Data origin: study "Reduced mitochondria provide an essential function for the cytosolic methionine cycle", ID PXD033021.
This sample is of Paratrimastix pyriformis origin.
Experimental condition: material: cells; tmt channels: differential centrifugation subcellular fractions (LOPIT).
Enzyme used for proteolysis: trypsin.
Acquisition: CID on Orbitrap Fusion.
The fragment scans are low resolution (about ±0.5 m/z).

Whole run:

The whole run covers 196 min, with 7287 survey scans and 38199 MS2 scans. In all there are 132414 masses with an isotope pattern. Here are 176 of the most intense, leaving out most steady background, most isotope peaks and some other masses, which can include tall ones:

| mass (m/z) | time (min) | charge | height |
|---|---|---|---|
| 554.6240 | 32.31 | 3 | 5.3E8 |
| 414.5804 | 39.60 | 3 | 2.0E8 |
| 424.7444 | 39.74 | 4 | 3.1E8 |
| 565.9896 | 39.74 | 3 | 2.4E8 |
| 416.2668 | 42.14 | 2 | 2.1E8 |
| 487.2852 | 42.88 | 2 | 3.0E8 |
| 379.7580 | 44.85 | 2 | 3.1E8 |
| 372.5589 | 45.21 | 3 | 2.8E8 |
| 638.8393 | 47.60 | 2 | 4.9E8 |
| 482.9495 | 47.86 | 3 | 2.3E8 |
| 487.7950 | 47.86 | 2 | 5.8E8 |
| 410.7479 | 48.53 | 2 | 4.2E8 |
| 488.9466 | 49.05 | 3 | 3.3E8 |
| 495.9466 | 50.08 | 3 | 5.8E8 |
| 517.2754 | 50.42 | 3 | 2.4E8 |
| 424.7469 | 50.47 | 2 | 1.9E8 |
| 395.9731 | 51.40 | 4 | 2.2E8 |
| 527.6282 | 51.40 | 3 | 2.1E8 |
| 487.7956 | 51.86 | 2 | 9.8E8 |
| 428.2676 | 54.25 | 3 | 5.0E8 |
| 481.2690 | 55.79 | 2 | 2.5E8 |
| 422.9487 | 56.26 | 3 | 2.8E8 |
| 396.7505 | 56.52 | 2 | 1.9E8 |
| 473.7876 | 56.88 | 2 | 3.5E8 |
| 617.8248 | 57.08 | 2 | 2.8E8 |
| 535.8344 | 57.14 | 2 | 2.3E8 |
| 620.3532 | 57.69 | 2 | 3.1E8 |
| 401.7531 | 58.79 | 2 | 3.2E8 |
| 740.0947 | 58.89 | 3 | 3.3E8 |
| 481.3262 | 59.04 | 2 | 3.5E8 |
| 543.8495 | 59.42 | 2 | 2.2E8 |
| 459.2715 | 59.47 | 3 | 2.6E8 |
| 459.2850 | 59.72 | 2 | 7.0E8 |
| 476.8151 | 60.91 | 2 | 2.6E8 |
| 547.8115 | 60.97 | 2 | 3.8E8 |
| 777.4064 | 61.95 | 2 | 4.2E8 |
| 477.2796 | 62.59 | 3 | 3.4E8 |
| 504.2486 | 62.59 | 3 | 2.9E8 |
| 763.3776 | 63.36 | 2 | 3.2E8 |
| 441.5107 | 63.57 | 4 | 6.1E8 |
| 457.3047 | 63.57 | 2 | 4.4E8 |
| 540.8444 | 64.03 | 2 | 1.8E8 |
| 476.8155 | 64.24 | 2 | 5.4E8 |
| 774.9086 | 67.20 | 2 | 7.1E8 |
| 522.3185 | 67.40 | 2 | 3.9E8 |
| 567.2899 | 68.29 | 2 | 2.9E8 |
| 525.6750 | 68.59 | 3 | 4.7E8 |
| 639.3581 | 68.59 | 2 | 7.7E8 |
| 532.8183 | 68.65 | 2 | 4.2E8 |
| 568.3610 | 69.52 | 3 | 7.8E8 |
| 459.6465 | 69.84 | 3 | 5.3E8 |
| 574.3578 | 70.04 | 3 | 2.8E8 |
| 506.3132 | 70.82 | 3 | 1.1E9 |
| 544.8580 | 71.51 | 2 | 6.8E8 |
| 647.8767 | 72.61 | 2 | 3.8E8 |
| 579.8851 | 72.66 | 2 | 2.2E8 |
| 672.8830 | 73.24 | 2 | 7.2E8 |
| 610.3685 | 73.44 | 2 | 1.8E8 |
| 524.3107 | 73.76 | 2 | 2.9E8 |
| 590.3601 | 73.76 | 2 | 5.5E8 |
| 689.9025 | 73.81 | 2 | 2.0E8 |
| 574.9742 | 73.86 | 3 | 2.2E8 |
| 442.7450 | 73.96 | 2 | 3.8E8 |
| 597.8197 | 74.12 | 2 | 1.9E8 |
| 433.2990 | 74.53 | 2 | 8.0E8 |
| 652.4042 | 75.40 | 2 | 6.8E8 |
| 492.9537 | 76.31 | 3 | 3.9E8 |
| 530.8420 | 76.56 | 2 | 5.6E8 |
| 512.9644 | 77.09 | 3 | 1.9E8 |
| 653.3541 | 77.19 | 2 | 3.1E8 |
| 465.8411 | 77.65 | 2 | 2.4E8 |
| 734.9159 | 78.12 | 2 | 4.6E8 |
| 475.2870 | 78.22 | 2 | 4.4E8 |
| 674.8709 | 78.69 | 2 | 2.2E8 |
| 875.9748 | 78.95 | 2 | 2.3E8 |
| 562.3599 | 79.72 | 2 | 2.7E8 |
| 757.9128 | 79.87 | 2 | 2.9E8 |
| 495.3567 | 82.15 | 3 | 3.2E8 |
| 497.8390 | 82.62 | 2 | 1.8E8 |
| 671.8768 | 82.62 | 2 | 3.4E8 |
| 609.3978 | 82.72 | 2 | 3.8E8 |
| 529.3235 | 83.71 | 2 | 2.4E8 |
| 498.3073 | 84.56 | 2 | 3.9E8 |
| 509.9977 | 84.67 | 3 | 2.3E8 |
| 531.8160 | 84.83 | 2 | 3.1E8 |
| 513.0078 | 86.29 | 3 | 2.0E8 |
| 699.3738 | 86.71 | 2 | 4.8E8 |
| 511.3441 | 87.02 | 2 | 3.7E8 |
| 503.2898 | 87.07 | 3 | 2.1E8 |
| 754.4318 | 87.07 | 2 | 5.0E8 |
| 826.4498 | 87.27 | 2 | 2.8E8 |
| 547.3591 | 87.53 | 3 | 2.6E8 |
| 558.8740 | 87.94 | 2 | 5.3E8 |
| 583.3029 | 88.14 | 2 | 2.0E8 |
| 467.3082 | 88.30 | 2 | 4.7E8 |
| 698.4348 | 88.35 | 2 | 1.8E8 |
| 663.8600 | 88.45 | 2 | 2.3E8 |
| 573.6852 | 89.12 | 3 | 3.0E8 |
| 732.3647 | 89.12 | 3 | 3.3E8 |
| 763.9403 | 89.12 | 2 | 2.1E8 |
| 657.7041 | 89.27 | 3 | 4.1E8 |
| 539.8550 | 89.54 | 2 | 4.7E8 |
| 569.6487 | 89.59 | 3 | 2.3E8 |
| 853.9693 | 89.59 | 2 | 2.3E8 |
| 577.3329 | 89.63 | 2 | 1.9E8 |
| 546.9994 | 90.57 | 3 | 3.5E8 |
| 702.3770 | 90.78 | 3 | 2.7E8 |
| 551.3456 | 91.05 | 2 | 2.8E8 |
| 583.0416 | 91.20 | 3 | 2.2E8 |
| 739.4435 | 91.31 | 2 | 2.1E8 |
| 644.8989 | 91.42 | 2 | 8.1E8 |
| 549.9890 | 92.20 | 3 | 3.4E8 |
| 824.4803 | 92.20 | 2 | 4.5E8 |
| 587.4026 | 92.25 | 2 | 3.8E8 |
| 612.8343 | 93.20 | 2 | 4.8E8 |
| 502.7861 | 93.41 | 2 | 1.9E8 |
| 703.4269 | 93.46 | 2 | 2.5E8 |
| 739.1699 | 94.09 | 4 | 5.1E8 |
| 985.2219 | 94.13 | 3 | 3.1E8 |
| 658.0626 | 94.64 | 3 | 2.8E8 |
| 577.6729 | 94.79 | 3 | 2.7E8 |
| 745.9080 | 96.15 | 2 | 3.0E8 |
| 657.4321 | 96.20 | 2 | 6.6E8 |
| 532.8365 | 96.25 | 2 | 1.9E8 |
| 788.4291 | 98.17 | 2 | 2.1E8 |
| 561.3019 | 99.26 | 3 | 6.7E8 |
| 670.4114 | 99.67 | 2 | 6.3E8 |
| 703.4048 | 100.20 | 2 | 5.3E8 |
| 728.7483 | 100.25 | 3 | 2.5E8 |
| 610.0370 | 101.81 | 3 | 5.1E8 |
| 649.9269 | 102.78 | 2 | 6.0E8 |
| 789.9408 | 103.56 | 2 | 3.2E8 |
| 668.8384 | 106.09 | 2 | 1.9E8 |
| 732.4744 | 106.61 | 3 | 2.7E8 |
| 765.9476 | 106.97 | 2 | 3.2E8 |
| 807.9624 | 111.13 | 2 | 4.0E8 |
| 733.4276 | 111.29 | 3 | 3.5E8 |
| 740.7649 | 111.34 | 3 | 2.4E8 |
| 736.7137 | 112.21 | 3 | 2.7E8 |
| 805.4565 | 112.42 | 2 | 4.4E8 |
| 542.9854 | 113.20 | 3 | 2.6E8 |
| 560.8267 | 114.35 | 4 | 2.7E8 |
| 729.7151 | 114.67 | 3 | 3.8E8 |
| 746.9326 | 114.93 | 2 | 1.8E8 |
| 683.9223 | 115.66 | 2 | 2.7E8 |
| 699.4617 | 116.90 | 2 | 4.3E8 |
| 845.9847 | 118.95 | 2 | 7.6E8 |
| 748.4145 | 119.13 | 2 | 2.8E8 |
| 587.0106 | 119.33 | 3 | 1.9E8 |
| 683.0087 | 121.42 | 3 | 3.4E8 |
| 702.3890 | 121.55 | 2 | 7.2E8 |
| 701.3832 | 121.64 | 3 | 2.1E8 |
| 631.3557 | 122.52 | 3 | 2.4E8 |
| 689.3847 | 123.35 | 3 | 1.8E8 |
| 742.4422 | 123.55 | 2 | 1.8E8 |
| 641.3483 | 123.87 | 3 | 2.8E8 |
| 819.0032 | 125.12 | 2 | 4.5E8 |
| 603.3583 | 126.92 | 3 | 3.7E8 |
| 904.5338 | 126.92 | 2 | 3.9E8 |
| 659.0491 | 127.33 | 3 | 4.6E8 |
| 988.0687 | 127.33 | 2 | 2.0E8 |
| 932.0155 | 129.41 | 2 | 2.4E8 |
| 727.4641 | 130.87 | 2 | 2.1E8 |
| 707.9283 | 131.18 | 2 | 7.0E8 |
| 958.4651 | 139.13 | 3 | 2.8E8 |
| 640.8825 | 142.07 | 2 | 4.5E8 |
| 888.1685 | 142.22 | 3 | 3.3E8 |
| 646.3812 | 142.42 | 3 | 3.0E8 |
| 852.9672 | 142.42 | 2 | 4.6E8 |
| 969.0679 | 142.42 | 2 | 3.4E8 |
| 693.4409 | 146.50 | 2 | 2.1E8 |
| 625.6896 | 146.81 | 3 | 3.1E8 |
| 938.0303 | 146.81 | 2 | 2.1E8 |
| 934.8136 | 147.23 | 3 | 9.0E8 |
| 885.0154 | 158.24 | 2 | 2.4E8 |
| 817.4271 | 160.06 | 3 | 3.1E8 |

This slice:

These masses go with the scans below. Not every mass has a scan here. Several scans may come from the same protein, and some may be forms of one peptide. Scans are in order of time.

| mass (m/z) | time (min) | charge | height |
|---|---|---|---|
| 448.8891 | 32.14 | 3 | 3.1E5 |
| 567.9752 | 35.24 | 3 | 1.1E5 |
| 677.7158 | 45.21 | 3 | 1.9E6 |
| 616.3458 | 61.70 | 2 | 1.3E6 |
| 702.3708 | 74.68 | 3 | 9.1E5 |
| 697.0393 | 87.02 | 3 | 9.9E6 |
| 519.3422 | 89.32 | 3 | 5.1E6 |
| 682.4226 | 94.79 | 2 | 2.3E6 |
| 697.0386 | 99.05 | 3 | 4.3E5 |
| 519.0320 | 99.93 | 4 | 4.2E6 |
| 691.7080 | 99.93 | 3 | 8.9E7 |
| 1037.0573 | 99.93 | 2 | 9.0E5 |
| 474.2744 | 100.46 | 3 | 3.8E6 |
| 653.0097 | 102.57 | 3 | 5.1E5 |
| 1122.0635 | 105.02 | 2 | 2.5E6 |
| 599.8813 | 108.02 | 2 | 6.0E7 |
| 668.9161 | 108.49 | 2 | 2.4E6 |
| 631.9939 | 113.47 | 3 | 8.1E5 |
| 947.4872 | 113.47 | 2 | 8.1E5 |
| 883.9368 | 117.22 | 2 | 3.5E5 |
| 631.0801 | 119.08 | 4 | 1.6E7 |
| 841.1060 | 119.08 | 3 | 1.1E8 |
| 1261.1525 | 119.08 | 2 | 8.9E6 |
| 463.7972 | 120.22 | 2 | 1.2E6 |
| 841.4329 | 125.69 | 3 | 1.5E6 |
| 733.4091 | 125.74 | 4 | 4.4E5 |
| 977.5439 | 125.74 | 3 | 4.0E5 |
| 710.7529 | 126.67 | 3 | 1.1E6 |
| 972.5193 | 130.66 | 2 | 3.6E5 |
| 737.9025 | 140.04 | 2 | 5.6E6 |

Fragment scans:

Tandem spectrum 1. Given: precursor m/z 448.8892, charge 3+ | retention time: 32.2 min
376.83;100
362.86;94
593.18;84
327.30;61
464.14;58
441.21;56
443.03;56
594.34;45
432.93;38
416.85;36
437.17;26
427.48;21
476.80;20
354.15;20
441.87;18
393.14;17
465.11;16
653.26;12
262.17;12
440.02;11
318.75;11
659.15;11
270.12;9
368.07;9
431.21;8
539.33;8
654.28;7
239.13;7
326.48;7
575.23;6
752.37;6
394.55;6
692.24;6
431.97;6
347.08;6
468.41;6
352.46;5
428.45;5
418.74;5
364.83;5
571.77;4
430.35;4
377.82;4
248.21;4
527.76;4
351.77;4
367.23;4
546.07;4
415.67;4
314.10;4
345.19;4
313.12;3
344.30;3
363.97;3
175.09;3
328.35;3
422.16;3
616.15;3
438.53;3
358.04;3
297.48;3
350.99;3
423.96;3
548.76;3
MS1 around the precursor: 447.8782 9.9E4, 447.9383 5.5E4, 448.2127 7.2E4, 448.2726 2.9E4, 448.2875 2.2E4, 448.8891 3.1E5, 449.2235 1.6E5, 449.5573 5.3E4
Possible identities:
1. [+229.1629]-HGDNVEAMSR (99%)
Labelled peaks: 175.09: y1; 262.17: y2; 270.12: b3++; 327.30: b4++; 367.23: b1; 376.83: b5++; 393.14: y3; 441.21: b6++; 443.03: p-H2O+++; 464.14: y4; 465.11: y4 isotope; 476.80: b7++; 539.33: b3; 593.18: y5; 653.26: b4; 692.24: y6; 752.37: b5

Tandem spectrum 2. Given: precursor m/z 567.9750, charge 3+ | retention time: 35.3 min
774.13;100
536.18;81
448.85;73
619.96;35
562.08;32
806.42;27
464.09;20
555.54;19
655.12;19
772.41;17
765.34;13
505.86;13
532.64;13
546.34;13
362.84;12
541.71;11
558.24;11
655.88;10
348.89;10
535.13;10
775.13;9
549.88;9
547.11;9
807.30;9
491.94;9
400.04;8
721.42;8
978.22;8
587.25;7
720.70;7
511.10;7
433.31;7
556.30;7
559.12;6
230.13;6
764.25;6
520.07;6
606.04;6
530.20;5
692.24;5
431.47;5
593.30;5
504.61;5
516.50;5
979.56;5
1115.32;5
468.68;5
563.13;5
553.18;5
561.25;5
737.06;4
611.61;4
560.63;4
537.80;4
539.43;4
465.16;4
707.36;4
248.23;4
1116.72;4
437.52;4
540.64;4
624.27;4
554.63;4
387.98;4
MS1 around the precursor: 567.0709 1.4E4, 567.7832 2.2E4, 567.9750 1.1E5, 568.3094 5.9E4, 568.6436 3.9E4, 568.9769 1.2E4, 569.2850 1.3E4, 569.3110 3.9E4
Relative to scan 1, this peptide measures about 357.26 Da heavier. The peaks in common include that scan's y4, y5 and y6. Shifted by that mass, divided by the ion's charge: that scan's b3++ to 448.85 (b4++ here), b4++ to 505.86 (b5++ here), b5++ to 555.54 (b6++ here), b6++ to 619.96 (b7++ here).
Possible identities:
1. [+229.1629]-K[+229.1629]HGDNVEAMSR (99%)
Labelled peaks: 362.84: b2++; 448.85: b4++; 464.09: y4; 465.16: y4 isotope; 505.86: b5++; 546.34: b6-H2O++; 555.54: b6++; 558.24: y10++; 562.08: p-H2O+++; 593.30: y5; 619.96: b7++; 692.24: y6; 806.42: y7; 807.30: y7 isotope; 978.22: y9

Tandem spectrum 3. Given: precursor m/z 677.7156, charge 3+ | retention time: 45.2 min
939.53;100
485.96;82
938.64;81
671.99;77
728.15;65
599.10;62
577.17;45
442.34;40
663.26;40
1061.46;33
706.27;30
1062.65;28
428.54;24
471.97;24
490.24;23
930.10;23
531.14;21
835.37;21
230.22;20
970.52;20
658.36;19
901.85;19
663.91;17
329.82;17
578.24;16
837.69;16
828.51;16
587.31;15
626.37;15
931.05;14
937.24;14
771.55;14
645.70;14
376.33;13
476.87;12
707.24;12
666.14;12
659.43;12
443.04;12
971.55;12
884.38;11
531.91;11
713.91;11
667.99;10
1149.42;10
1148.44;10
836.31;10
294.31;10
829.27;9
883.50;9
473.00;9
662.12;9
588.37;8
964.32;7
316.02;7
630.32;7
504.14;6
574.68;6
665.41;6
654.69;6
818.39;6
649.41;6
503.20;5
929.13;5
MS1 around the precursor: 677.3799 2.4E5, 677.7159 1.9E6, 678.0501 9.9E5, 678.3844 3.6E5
Possible identities:
1. [+229.1629]-K[+229.1629]APQSPEEESNK[+229.1629] (99%)
Labelled peaks: 294.31: b1++; 329.82: b2++; 376.33: y1; 442.34: b4++; 485.96: b5++; 490.24: y2; 531.14: y7++; 574.68: y8++; 577.17: y3; 578.24: y3 isotope; 587.31: b1; 588.37: b1 isotope; 599.10: b7++; 658.36: b2; 663.26: b8++; 671.99: p-H2O+++; 706.27: y4; 707.24: y4 isotope; 713.91: y11-H2O++; 728.15: b9++; 771.55: b10++; 818.39: y5-NH3; 828.51: b11++; 835.37: y5; 836.31: y5 isotope; 883.50: b4; 964.32: y6; 970.52: b5; 971.55: b5 isotope; 1061.46: y7; 1148.44: y8

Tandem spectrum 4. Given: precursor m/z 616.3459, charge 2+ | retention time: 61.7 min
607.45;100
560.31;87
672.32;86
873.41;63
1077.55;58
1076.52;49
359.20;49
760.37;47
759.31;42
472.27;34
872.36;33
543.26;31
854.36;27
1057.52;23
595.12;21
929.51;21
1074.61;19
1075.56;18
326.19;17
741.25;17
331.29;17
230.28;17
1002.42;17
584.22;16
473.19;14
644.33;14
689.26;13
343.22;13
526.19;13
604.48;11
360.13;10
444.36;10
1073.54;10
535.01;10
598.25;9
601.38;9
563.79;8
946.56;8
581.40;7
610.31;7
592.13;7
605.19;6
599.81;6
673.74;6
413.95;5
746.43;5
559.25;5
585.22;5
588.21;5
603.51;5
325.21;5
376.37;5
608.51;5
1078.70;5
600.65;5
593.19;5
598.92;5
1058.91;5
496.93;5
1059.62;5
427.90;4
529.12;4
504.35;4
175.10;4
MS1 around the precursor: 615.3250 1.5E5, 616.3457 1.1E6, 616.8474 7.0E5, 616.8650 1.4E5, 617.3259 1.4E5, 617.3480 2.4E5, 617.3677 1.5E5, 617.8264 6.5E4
Possible identities:
1. [+229.1629]-EIAESIGQR (99%)
Labelled peaks: 175.10: y1; 331.29: a1; 343.22: y3-NH3; 359.20: b1; 360.13: y3; 444.36: a2; 472.27: b2; 473.19: y4; 543.26: b3; 560.31: y5; 607.45: p-H2O++; 644.33: a4; 672.32: b4; 689.26: y6; 759.31: b5; 760.37: y7; 854.36: b6-H2O; 872.36: b6; 873.41: y8; 929.51: b7; 1057.52: b8

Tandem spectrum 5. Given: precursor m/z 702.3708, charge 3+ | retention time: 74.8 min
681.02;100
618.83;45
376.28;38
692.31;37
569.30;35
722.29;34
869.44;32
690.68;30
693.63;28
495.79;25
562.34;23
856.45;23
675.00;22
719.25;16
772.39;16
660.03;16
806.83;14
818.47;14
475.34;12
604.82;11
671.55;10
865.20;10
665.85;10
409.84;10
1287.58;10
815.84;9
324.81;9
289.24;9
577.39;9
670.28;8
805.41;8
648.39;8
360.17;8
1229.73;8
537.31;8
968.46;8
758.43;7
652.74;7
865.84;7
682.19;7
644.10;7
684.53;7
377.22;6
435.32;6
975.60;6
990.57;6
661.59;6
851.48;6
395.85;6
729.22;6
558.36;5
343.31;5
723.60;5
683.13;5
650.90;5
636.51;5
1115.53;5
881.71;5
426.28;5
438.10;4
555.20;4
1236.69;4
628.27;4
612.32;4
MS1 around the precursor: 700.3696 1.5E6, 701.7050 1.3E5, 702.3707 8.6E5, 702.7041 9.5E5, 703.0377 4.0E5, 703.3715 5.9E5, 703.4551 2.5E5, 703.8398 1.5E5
Possible identities:
1. [+229.1629]-LPHAAVGDM[+15.9949]VM[+15.9949]C[+57.0215]SVK[+229.1629] (99%)
Labelled peaks: 289.24: b3++; 324.81: b4++; 343.31: b1; 360.17: b5++; 376.28: y1; 377.22: y1 isotope; 409.84: b6++; 435.32: y5++; 475.34: y2; 495.79: b8++; 558.36: y7++; 562.34: y3; 569.30: b9++; 577.39: b3; 618.83: b10++; 648.39: b4; 692.31: b11++; 693.63: y10++; 722.29: y4; 772.39: b12++; 806.83: b13-H2O++; 815.84: b13++; 818.47: b6; 851.48: y5-H2O; 856.45: b14-H2O++; 869.44: y5; 968.46: y6; 990.57: b8; 1115.53: y7; 1236.69: b10; 1287.58: y9

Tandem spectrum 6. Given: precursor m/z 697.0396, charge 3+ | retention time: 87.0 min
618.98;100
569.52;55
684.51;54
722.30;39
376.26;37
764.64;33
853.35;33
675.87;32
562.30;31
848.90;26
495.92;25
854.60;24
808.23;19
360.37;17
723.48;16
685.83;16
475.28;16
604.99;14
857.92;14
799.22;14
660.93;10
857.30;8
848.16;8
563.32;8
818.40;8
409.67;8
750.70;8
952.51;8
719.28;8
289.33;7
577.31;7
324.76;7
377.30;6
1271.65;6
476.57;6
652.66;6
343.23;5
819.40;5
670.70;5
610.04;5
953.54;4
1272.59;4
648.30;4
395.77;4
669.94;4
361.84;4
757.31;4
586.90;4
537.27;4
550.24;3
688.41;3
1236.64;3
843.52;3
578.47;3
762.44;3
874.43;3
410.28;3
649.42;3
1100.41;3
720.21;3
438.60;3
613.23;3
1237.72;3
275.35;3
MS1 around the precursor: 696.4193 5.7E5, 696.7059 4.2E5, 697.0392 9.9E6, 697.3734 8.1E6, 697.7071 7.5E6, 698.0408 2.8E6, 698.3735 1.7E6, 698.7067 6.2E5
Against scan 5, this peptide measures about 15.99 Da lighter. The peaks in common include scan 5's b8++, b9++, b10, b10++, y1, y2, y3 and y4. Moved by the same mass, divided by the ion's charge: that scan's b11++ to 684.51, b12++ to 764.64, b13++ to 808.23, y5 to 853.35, y6 to 952.51.
Possible identities:
1. [+229.1629]-LPHAAVGDM[+15.9949]VMC[+57.0215]SVK[+229.1629] (99%)
Labelled peaks: 324.76: b4++; 343.23: b1; 360.37: b5++; 376.26: y1; 377.30: y1 isotope; 409.67: b6++; 475.28: y2; 495.92: b8++; 550.24: y7++; 562.30: y3; 563.32: y3 isotope; 569.52: b9++; 577.31: b3; 578.47: b3 isotope; 618.98: b10++; 648.30: b4; 684.51: b11++; 685.83: y10++; 719.28: b5; 720.21: b5 isotope; 722.30: y4; 723.48: y4 isotope; 764.64: b12++; 799.22: b13-H2O++ or b13-NH3++; 808.23: b13++; 818.40: b6; 819.40: b6 isotope; 848.90: b14-H2O++ or b14-NH3++; 853.35: y5; 857.30: b14++; 952.51: y6; 953.54: y6 isotope; 1236.64: b10; 1237.72: b10 isotope; 1271.65: y9; 1272.59: y9 isotope

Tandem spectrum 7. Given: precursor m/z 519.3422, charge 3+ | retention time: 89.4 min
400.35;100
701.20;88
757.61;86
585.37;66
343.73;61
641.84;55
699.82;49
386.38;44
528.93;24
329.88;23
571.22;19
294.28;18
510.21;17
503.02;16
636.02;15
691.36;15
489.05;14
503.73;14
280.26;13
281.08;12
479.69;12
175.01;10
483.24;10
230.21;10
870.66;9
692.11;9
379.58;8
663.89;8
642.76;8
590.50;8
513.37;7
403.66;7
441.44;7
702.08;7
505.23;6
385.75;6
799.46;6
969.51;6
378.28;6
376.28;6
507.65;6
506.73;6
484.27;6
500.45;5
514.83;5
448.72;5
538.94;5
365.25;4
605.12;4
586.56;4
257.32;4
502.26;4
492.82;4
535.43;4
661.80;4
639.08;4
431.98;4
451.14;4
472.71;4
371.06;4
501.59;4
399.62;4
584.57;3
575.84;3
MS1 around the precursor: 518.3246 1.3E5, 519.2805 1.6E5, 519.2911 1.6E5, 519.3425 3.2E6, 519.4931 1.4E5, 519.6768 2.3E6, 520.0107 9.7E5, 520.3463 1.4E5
Possible identities:
1. [+229.1629]-K[+229.1629]VLPC[+57.0215]IIVR (99%)
Labelled peaks: 175.01: y1; 257.32: y2-NH3; 294.28: b1++; 343.73: b2++; 379.58: y6++; 400.35: b3++; 500.45: y4; 528.93: b5++; 585.37: b6++; 641.84: b7++; 691.36: b8++; 757.61: y6; 870.66: y7

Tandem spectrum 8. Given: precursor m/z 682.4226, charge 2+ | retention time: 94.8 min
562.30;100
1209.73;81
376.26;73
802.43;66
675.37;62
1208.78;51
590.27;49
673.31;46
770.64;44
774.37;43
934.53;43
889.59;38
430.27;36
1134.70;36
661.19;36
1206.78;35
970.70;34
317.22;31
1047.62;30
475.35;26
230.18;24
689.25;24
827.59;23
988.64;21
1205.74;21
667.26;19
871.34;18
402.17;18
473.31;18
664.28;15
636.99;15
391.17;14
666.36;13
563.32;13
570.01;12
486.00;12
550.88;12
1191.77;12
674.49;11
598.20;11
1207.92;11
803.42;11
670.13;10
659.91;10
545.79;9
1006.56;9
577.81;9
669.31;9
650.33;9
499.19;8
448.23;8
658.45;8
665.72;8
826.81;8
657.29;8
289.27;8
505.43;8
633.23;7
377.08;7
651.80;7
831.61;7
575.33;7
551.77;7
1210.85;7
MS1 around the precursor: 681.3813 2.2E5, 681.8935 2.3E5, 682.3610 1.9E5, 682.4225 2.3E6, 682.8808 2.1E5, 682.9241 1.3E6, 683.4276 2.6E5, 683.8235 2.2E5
Possible identities:
1. [+229.1629]-SLC[+57.0215]VISVK[+229.1629] (99%)
Labelled peaks: 289.27: a1; 317.22: b1; 376.26: y1; 377.08: y1 isotope; 402.17: a2; 430.27: b2; 475.35: y2; 562.30: y3 or a3; 590.27: b3; 657.29: y4-H2O; 658.45: y4-NH3; 673.31: p-H2O++; 675.37: y4; 689.25: b4; 774.37: y5; 802.43: b5; 803.42: b5 isotope; 889.59: b6; 934.53: y6; 988.64: b7; 1047.62: y7

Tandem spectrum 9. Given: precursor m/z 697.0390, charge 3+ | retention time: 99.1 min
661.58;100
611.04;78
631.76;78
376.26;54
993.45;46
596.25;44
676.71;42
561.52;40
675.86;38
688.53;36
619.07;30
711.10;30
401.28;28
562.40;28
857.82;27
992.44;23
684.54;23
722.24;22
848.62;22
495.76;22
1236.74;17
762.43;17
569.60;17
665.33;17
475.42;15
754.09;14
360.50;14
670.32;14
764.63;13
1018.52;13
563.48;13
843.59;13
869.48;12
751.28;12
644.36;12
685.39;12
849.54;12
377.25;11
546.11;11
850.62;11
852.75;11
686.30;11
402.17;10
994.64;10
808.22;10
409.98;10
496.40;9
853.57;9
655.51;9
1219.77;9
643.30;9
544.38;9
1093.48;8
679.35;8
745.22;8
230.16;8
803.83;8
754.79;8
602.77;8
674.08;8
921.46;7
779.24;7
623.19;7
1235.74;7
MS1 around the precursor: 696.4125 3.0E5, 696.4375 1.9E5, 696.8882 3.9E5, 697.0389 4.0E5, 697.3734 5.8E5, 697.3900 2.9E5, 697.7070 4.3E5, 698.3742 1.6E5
The same precursor as scan 6, but 12 min later. A modification may sit on another residue here, which would move the fragments between the two sites. The peaks in common include that scan's b6++, b8++, b11++, b12++, b13++, y1, y2 and y4.
Possible identities:
1. [+229.1629]-LPHAAVGDMVM[+15.9949]C[+57.0215]SVK[+229.1629] (80%)
2. [+229.1629]-LPHAAVGDM[+15.9949]VMC[+57.0215]SVK[+229.1629] (20%)
The doubt is over which residue is modified.
Labelled peaks, assuming the first: 360.50: b5++; 376.26: y1; 377.25: y1 isotope; 409.98: b6++; 475.42: y2; 495.76: b8++; 544.38: y3-H2O; 561.52: b9++; 611.04: b10++; 684.54: b11++; 722.24: y4; 764.63: b12++; 808.22: b13++; 848.62: b14-H2O++; 857.82: b14++; 869.48: y5

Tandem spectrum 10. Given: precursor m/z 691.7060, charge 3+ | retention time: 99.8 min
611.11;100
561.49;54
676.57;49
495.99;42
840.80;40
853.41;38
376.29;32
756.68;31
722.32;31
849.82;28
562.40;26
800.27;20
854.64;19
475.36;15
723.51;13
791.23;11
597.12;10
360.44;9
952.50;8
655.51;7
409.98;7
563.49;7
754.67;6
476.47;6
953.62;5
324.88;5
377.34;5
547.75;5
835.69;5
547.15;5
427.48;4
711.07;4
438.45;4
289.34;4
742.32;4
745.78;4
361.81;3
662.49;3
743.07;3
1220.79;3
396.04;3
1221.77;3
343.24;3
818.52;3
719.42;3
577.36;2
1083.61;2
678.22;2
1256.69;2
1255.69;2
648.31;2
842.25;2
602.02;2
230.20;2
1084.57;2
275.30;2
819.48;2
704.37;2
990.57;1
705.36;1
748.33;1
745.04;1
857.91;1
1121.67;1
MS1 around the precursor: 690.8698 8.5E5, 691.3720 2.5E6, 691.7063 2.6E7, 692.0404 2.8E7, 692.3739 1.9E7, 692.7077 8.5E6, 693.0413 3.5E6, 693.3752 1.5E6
Against scan 6, this peptide measures about 16.00 Da lighter. Shared peaks include that scan's b6, b8++, y1, y2, y3, y4, y5 and y6. Shifted by that mass, divided by the ion's charge: scan 6's b9++ to 561.49, b10 to 1220.79, b10++ to 611.11, b11++ to 676.57, b12++ to 756.68.
Possible identities:
1. [+229.1629]-LPHAAVGDMVMC[+57.0215]SVK[+229.1629] (99%)
Labelled peaks: 289.34: b3++; 324.88: b4++; 343.24: b1; 360.44: b5++; 361.81: y4++; 376.29: y1; 377.34: y1 isotope; 438.45: b7++; 475.36: y2; 476.47: y2 isotope; 495.99: b8++; 561.49: b9++; 562.40: y3; 563.49: y3 isotope; 577.36: b3; 611.11: b10++; 648.31: b4; 676.57: b11++; 719.42: b5; 722.32: y4; 723.51: y4 isotope; 756.68: b12++; 791.23: b13-H2O++ or b13-NH3++; 800.27: b13++; 818.52: b6; 819.48: b6 isotope; 849.82: b14++; 853.41: y5; 952.50: y6; 953.62: y6 isotope; 990.57: b8; 1083.61: y7; 1084.57: y7 isotope; 1121.67: b9; 1220.79: b10; 1221.77: b10 isotope; 1255.69: y9

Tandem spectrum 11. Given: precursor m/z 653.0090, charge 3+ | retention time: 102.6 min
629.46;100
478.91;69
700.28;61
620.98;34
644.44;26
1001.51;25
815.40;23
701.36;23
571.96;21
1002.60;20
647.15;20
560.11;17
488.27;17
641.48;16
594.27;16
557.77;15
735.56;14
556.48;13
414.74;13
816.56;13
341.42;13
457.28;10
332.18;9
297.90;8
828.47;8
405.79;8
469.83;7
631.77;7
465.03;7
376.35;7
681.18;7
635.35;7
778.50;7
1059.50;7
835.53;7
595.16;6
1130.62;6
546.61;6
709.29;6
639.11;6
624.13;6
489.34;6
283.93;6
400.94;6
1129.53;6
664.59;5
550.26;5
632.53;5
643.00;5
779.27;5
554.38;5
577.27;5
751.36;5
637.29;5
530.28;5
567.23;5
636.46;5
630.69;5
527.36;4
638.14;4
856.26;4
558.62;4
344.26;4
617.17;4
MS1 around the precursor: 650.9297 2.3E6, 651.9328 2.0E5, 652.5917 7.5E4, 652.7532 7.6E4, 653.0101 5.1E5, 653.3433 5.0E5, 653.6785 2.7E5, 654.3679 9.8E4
Possible identities:
1. [+229.1629]-NLHSFQWDPDLTVR (99%)
Labelled peaks: 341.42: b4++; 344.26: b1; 414.74: b5++; 457.28: b2; 478.91: b6++; 488.27: y4; 489.34: y4 isotope; 556.48: y9-H2O++; 571.96: b7++; 577.27: b3-NH3; 594.27: b3; 595.16: b3 isotope; 629.46: b8++; 647.15: p-H2O+++; 700.28: y6; 701.36: y6 isotope; 735.56: b10++; 815.40: y7; 816.56: y7 isotope; 828.47: b5; 1001.51: y8; 1002.60: y8 isotope; 1129.53: y9

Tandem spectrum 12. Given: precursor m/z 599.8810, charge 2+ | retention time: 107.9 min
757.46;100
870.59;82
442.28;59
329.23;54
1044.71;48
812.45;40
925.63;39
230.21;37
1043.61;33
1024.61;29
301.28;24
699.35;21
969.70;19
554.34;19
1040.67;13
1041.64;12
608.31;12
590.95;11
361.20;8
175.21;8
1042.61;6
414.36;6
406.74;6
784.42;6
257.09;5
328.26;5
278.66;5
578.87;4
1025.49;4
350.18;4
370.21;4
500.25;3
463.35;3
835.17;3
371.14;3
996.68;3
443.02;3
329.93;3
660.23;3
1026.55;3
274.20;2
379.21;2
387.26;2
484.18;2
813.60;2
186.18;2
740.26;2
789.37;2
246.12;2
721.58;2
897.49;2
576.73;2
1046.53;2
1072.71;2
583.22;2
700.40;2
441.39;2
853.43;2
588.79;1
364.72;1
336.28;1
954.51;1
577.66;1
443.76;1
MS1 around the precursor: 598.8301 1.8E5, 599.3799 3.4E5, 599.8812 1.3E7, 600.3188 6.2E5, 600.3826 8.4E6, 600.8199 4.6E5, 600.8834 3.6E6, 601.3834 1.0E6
Against scan 7, the neutral mass is about 357.26 Da lighter. Recurring here: that scan's y1, y4, y6, y6++ and y7.
Possible identities:
1. [+229.1629]-VLPC[+57.0215]IIVR (90%)
2. [+229.1629]-VIPC[+57.0215]ILVR (5%)
The I/L forms fit the peaks equally well.
Labelled peaks, assuming the first: 175.21: y1; 257.09: y2-NH3; 274.20: y2; 301.28: a1; 329.23: b1; 370.21: y3-NH3; 379.21: y6++; 387.26: y3; 414.36: a2; 442.28: b2; 500.25: y4; 590.95: p-H2O++; 699.35: b4; 700.40: b4 isotope; 757.46: y6; 812.45: b5; 813.60: b5 isotope; 870.59: y7; 925.63: b6; 996.68: a7; 1024.61: b7; 1025.49: b7 isotope

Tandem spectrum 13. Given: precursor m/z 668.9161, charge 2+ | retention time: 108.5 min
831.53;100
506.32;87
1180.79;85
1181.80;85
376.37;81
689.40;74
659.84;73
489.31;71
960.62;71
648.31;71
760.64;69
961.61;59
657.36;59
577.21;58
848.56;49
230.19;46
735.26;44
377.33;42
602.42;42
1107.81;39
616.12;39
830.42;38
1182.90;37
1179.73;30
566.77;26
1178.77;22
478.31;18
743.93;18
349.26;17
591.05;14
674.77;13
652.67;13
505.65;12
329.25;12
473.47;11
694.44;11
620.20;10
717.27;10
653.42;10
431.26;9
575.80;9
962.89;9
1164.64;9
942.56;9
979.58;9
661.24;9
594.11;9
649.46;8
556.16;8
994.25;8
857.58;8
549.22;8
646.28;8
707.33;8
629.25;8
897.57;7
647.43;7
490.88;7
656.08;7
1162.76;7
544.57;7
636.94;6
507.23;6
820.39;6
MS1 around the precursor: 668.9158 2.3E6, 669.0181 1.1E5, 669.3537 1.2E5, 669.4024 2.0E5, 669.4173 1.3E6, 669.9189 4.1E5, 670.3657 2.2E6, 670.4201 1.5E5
Possible identities:
1. [+229.1629]-FEAASLLK[+229.1629] (99%)
Labelled peaks: 349.26: a1; 376.37: y1; 478.31: a2; 489.31: y2; 506.32: b2; 507.23: b2 isotope; 549.22: a3; 577.21: b3; 602.42: y3; 648.31: b4; 649.46: b4 isotope; 659.84: p-H2O++; 689.40: y4; 707.33: a5; 717.27: b5-H2O; 735.26: b5; 760.64: y5; 820.39: a6; 830.42: b6-H2O; 831.53: y6; 848.56: b6; 942.56: y7-H2O; 960.62: y7

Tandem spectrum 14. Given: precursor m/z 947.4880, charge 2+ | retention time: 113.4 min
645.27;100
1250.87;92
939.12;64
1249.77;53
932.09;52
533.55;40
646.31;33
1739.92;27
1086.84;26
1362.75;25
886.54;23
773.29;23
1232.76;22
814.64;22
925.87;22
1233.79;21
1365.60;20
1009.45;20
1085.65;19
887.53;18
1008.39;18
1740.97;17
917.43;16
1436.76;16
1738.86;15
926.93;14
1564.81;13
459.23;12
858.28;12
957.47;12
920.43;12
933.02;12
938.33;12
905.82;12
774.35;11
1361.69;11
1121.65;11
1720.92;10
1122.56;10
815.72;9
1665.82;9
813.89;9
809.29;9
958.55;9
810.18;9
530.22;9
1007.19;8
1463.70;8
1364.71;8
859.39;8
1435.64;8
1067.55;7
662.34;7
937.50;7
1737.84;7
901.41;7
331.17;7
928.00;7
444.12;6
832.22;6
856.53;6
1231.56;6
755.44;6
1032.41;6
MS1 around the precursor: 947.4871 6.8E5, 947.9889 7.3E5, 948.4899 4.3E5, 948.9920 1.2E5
Possible identities:
1. [+229.1629]-TQADQLAQFETWAR (99%)
Labelled peaks: 331.17: b1; 459.23: b2; 530.22: b3; 533.55: y4; 645.27: b4; 646.31: b4 isotope; 662.34: y5; 755.44: b5-H2O; 773.29: b5; 774.35: b5 isotope; 809.29: y6; 886.54: b6; 920.43: y7-NH3; 937.50: y7; 957.47: b7; 958.55: b7 isotope; 1008.39: y8; 1067.55: b8-H2O; 1085.65: b8; 1121.65: y9; 1231.56: y10-H2O; 1232.76: b9; 1233.79: b9 isotope; 1249.77: y10; 1361.69: b10; 1364.71: y11; 1435.64: y12

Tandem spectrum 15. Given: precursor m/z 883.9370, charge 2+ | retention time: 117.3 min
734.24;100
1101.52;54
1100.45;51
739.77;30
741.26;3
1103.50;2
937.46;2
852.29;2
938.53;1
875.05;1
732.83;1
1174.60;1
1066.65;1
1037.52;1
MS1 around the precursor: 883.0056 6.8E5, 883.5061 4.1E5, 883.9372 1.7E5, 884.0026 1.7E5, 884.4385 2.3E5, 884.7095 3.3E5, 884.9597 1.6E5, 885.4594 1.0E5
Possible identities:
1. [+42.0106]-MQEYHVFDEIGK[+229.1629] (60%)
Labelled peaks: no ion series assigned

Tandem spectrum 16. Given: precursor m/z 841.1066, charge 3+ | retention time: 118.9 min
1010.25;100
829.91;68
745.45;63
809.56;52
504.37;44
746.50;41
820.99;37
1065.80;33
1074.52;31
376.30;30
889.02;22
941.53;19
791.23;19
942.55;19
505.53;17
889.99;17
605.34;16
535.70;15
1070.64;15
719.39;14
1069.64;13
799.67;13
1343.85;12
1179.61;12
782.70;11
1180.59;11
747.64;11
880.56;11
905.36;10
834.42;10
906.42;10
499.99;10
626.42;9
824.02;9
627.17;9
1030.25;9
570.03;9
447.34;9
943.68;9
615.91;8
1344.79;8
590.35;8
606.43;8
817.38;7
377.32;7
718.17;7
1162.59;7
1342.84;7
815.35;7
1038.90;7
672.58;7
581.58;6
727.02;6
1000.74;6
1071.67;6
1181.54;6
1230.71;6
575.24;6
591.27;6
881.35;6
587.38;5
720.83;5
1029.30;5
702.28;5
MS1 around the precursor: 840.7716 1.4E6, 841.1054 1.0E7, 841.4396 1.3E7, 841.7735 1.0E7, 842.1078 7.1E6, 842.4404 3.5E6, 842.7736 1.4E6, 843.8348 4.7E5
Possible identities:
1. [+229.1629]-ITMGLPVGAC[+57.0215]INC[+57.0215]ADNTGAK[+229.1629] (99%)
Labelled peaks: 376.30: y1; 377.32: y1 isotope; 447.34: y2; 499.99: b8++; 504.37: y3; 505.53: y3 isotope; 575.24: b3; 587.38: y4-H2O; 590.35: y9++; 605.34: y4; 719.39: y5; 727.02: y11++; 745.45: b5; 791.23: y13++; 817.38: y6-NH3; 834.42: y6; 889.02: y15++; 905.36: y7; 941.53: b7; 1069.64: b9; 1162.59: y9-NH3; 1179.61: y9; 1180.59: y9 isotope; 1342.84: b11

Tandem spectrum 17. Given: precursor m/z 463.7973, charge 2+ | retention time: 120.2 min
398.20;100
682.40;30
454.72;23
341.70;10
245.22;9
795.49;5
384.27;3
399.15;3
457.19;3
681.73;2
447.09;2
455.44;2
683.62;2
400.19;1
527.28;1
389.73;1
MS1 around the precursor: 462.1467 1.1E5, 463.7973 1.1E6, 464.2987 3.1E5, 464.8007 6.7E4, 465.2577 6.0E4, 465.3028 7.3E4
Possible identities:
1. [+229.1629]-GLGPQLL (99%)
Labelled peaks: 245.22: y2; 454.72: p-H2O++; 457.19: b3; 682.40: b5; 795.49: b6

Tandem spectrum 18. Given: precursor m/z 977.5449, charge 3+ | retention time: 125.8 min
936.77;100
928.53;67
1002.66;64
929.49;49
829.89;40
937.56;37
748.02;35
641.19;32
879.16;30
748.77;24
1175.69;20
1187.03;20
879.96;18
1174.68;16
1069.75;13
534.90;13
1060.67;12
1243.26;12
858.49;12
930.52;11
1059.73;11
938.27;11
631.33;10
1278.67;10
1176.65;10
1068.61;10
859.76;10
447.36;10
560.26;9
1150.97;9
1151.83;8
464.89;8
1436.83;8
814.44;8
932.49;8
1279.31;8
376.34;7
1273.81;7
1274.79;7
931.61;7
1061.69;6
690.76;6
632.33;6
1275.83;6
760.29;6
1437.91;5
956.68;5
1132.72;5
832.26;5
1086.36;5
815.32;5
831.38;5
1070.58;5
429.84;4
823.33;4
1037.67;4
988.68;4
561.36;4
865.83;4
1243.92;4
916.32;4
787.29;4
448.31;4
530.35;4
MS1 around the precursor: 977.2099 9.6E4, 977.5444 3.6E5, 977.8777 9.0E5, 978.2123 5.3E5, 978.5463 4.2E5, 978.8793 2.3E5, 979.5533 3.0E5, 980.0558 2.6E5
Possible identities:
1. [+229.1629]-K[+229.1629]EAAPLPDVDYVDMPAEALAK[+229.1629] (99%)
Labelled peaks: 376.34: y1; 429.84: b4++; 447.36: y2; 448.31: y2 isotope; 464.89: y7++; 530.35: y8++; 534.90: b6++; 560.26: y3; 561.36: y3 isotope; 631.33: y4; 632.33: y4 isotope; 641.19: b8++; 748.02: b10++; 760.29: y5; 787.29: b3; 814.44: y6-NH3; 815.32: y6-NH3 isotope; 829.89: b11++; 831.38: y6; 858.49: b4; 879.16: b12++; 928.53: y7; 929.49: y7 isotope; 936.77: b13++; 988.68: y16++; 1059.73: y8; 1068.61: b6; 1086.36: b16++; 1150.97: b17++; 1174.68: y9; 1273.81: y10; 1274.79: y10 isotope; 1278.67: b20++; 1436.83: y11; 1437.91: y11 isotope

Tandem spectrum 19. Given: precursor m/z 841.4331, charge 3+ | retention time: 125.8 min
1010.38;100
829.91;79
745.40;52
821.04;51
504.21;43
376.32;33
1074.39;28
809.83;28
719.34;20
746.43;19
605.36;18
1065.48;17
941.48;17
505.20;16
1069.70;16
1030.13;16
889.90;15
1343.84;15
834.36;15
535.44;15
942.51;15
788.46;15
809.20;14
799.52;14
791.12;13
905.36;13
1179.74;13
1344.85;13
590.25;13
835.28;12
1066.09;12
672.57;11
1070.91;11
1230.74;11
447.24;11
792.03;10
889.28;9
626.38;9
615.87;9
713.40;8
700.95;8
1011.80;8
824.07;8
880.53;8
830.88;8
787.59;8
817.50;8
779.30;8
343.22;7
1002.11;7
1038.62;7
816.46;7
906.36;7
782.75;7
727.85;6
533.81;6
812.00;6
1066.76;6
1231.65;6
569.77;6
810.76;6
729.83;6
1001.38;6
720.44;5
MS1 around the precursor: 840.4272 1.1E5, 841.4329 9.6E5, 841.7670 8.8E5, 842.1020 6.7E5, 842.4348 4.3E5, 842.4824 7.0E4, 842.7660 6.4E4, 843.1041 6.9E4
Possible identities: unidentified

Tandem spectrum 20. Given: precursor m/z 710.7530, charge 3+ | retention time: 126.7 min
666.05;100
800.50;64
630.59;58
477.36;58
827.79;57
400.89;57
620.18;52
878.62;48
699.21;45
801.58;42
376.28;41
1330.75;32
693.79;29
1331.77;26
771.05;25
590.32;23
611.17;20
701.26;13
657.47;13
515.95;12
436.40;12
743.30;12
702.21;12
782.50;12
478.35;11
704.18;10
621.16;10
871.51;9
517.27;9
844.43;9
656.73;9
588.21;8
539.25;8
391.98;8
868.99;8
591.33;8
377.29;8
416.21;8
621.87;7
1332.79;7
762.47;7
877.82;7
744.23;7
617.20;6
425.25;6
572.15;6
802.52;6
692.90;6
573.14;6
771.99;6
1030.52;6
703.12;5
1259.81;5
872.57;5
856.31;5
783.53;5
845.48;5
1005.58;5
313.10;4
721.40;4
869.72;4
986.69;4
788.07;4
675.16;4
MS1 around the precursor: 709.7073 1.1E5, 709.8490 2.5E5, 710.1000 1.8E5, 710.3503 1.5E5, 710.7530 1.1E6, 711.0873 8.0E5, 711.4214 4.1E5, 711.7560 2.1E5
Possible identities:
1. [+229.1629]-SVTILTDANDAPLLTK[+229.1629] (99%)
Labelled peaks: 376.28: y1; 377.29: y1 isotope; 400.89: y5++; 416.21: b2; 436.40: y6++; 477.36: y2; 478.35: y2 isotope; 515.95: b8++; 517.27: b3; 590.32: y3; 591.33: y3 isotope; 630.59: b10++; 666.05: b11++; 771.05: b13++; 782.50: y5-H2O; 800.50: y5; 801.58: y5 isotope; 827.79: b14++; 844.43: b6; 845.48: b6 isotope; 868.99: b15-H2O++; 871.51: y6; 872.57: y6 isotope; 986.69: y7; 1030.52: b8; 1259.81: b10; 1330.75: b11; 1331.77: b11 isotope

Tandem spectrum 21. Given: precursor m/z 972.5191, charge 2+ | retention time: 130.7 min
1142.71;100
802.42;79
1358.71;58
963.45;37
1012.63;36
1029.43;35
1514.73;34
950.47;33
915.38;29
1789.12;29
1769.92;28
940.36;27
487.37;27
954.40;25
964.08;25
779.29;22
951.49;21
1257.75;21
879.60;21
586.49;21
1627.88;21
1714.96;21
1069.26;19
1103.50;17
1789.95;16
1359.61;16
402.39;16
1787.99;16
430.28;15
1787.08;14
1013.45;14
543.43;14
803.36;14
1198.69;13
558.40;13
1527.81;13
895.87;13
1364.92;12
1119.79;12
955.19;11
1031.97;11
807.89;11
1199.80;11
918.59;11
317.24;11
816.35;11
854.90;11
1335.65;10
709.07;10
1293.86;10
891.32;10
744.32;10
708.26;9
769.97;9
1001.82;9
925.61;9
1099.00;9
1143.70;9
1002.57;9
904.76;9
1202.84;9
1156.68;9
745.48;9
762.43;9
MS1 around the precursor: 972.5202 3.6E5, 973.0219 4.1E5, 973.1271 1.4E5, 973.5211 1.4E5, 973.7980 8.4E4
Possible identities:
1. [+229.1629]-SLGVTDLSTFNYLER (99%)
Labelled peaks: 317.24: b1; 402.39: a2; 430.28: b2; 487.37: b3; 558.40: a4; 586.49: b4; 802.42: b6; 803.36: b6 isotope; 915.38: b7; 963.45: p-H2O++; 1002.57: b8; 1029.43: y8; 1103.50: b9; 1142.71: y9; 1143.70: y9 isotope; 1257.75: y10; 1358.71: y11; 1359.61: y11 isotope; 1364.92: b11; 1514.73: y13; 1527.81: b12; 1627.88: y14; 1769.92: b14

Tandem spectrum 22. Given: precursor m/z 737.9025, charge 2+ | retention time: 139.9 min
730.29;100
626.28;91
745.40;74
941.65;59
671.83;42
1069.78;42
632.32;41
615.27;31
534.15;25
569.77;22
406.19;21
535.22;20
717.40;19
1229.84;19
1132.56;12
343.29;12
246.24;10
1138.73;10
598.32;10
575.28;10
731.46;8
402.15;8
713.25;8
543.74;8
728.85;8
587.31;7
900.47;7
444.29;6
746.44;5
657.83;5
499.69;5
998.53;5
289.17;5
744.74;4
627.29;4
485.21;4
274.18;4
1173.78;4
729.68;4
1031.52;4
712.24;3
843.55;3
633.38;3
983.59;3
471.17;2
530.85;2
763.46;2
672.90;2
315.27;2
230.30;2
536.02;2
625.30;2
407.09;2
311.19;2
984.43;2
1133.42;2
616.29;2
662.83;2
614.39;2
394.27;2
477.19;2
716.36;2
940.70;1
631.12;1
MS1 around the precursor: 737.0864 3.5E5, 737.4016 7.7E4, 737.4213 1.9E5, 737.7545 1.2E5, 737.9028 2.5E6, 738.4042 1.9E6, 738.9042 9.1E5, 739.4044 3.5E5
Relative to scan 16, this peptide measures about 1046.51 Da lighter. Recurring here: that scan's b3, b5, b7 and b9.
Possible identities:
1. [+229.1629]-ITMGLPVGAC[+57.0215]IN (99%)
Labelled peaks: 246.24: y2; 315.27: a1; 343.29: b1; 406.19: y3; 407.09: y3 isotope; 444.29: b2; 477.19: y4; 534.15: y5; 575.28: b3; 614.39: b4-H2O; 632.32: b4; 713.25: y7-NH3; 717.40: a5; 728.85: p-H2O++; 730.29: y7; 731.46: y7 isotope; 745.40: b5; 746.44: b5 isotope; 843.55: y8; 900.47: y9; 941.65: b7; 998.53: b8; 1031.52: y10; 1069.78: b9; 1132.56: y11; 1133.42: y11 isotope; 1229.84: b10

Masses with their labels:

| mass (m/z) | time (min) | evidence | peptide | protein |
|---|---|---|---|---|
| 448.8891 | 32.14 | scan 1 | [+229.1629]-HGDNVEAMSR | Nucleolar protein 16 (A0ABQ8U613) |
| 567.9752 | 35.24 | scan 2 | [+229.1629]-K[+229.1629]HGDNVEAMSR | Nucleolar protein 16 (A0ABQ8U613) |
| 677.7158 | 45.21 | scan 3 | [+229.1629]-K[+229.1629]APQSPEEESNK[+229.1629] | Nucleolar protein 16 (A0ABQ8U613) |
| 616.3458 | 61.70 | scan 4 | [+229.1629]-EIAESIGQR | Pre-mRNA-splicing factor ATP-dependent RNA helicase prp16 (A0ABQ8UET9) |
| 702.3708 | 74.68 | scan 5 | [+229.1629]-LPHAAVGDM[+15.9949]VM[+15.9949]C[+57.0215]SVK[+229.1629] | 60S ribosomal protein L23 (A0ABQ8UN69) |
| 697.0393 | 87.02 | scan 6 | [+229.1629]-LPHAAVGDM[+15.9949]VMC[+57.0215]SVK[+229.1629] | 60S ribosomal protein L23 (A0ABQ8UN69) |
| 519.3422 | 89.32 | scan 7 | [+229.1629]-K[+229.1629]VLPC[+57.0215]IIVR | 60S ribosomal protein L23 (A0ABQ8UN69) |
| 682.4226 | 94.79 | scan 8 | [+229.1629]-SLC[+57.0215]VISVK[+229.1629] | 60S ribosomal protein L23 (A0ABQ8UN69) |
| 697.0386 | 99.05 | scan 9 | [+229.1629]-LPHAAVGDMVM[+15.9949]C[+57.0215]SVK[+229.1629] (site uncertain) | 60S ribosomal protein L23 (A0ABQ8UN69) |
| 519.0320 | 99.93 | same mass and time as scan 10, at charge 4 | [+229.1629]-LPHAAVGDMVMC[+57.0215]SVK[+229.1629] | 60S ribosomal protein L23 (A0ABQ8UN69) |
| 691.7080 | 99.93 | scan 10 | [+229.1629]-LPHAAVGDMVMC[+57.0215]SVK[+229.1629] | 60S ribosomal protein L23 (A0ABQ8UN69) |
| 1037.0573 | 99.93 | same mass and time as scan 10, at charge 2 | [+229.1629]-LPHAAVGDMVMC[+57.0215]SVK[+229.1629] | 60S ribosomal protein L23 (A0ABQ8UN69) |
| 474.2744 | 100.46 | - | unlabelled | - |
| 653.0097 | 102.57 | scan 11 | [+229.1629]-NLHSFQWDPDLTVR | Nucleolar protein 16 (A0ABQ8U613) |
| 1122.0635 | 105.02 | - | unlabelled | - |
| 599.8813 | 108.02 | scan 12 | [+229.1629]-VLPC[+57.0215]IIVR | 60S ribosomal protein L23 (A0ABQ8UN69) |
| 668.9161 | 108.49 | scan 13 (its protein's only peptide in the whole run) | [+229.1629]-FEAASLLK[+229.1629] | DNA sliding clamp PCNA (A0ABQ8UAP4) (rests on one peptide) |
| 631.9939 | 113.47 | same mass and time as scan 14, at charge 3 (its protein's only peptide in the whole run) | [+229.1629]-TQADQLAQFETWAR | RING-type domain-containing protein (A0ABQ8UL80) (rests on one peptide) |
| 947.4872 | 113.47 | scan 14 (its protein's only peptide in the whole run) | [+229.1629]-TQADQLAQFETWAR | RING-type domain-containing protein (A0ABQ8UL80) (rests on one peptide) |
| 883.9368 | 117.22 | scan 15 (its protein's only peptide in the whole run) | [+42.0106]-MQEYHVFDEIGK[+229.1629] (uncertain) | Serine/threonine-protein kinase RUNKEL (A0ABQ8UVW9), if the peptide is right (rests on one peptide) |
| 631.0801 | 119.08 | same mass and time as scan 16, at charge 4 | [+229.1629]-ITMGLPVGAC[+57.0215]INC[+57.0215]ADNTGAK[+229.1629] | 60S ribosomal protein L23 (A0ABQ8UN69) |
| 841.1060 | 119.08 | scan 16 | [+229.1629]-ITMGLPVGAC[+57.0215]INC[+57.0215]ADNTGAK[+229.1629] | 60S ribosomal protein L23 (A0ABQ8UN69) |
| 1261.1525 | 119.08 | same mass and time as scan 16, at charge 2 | [+229.1629]-ITMGLPVGAC[+57.0215]INC[+57.0215]ADNTGAK[+229.1629] | 60S ribosomal protein L23 (A0ABQ8UN69) |
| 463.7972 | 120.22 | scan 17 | [+229.1629]-GLGPQLL | Nucleolar protein 16 (A0ABQ8U613) |
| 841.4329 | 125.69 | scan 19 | unlabelled | - |
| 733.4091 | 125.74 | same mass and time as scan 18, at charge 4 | [+229.1629]-K[+229.1629]EAAPLPDVDYVDMPAEALAK[+229.1629] | Nucleolar protein 16 (A0ABQ8U613) |
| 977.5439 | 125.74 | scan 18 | [+229.1629]-K[+229.1629]EAAPLPDVDYVDMPAEALAK[+229.1629] | Nucleolar protein 16 (A0ABQ8U613) |
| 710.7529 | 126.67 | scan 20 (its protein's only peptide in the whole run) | [+229.1629]-SVTILTDANDAPLLTK[+229.1629] | D-glutamate cyclase (A0ABQ8U7G2) (rests on one peptide) |
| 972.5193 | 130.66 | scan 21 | [+229.1629]-SLGVTDLSTFNYLER | Pre-mRNA-splicing factor ATP-dependent RNA helicase prp16 (A0ABQ8UET9) |
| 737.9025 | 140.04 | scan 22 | [+229.1629]-ITMGLPVGAC[+57.0215]IN | 60S ribosomal protein L23 (A0ABQ8UN69) |

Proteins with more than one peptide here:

- Scans 1, 2, 3, 11, 17 and 18: 6 peptides of Nucleolar protein 16 (PAPYR_10431, A0ABQ8U613). These scans cover residues 43-56, 98-118, 122-133, 206-216 and 328-334 of its 334 residues.
- Scans 4 and 21: 2 peptides of Pre-mRNA-splicing factor ATP-dependent RNA helicase prp16 (PAPYR_6608, A0ABQ8UET9). These scans cover residues 444-458 and 859-867 of its 898 residues.
- Scans 5, 6, 7, 8, 9, 10, 12, 16 and 22: 6 peptides of 60S ribosomal protein L23 (PAPYR_3987, A0ABQ8UN69). These scans cover residues 398-425, 434-448 and 457-465 of its 522 residues.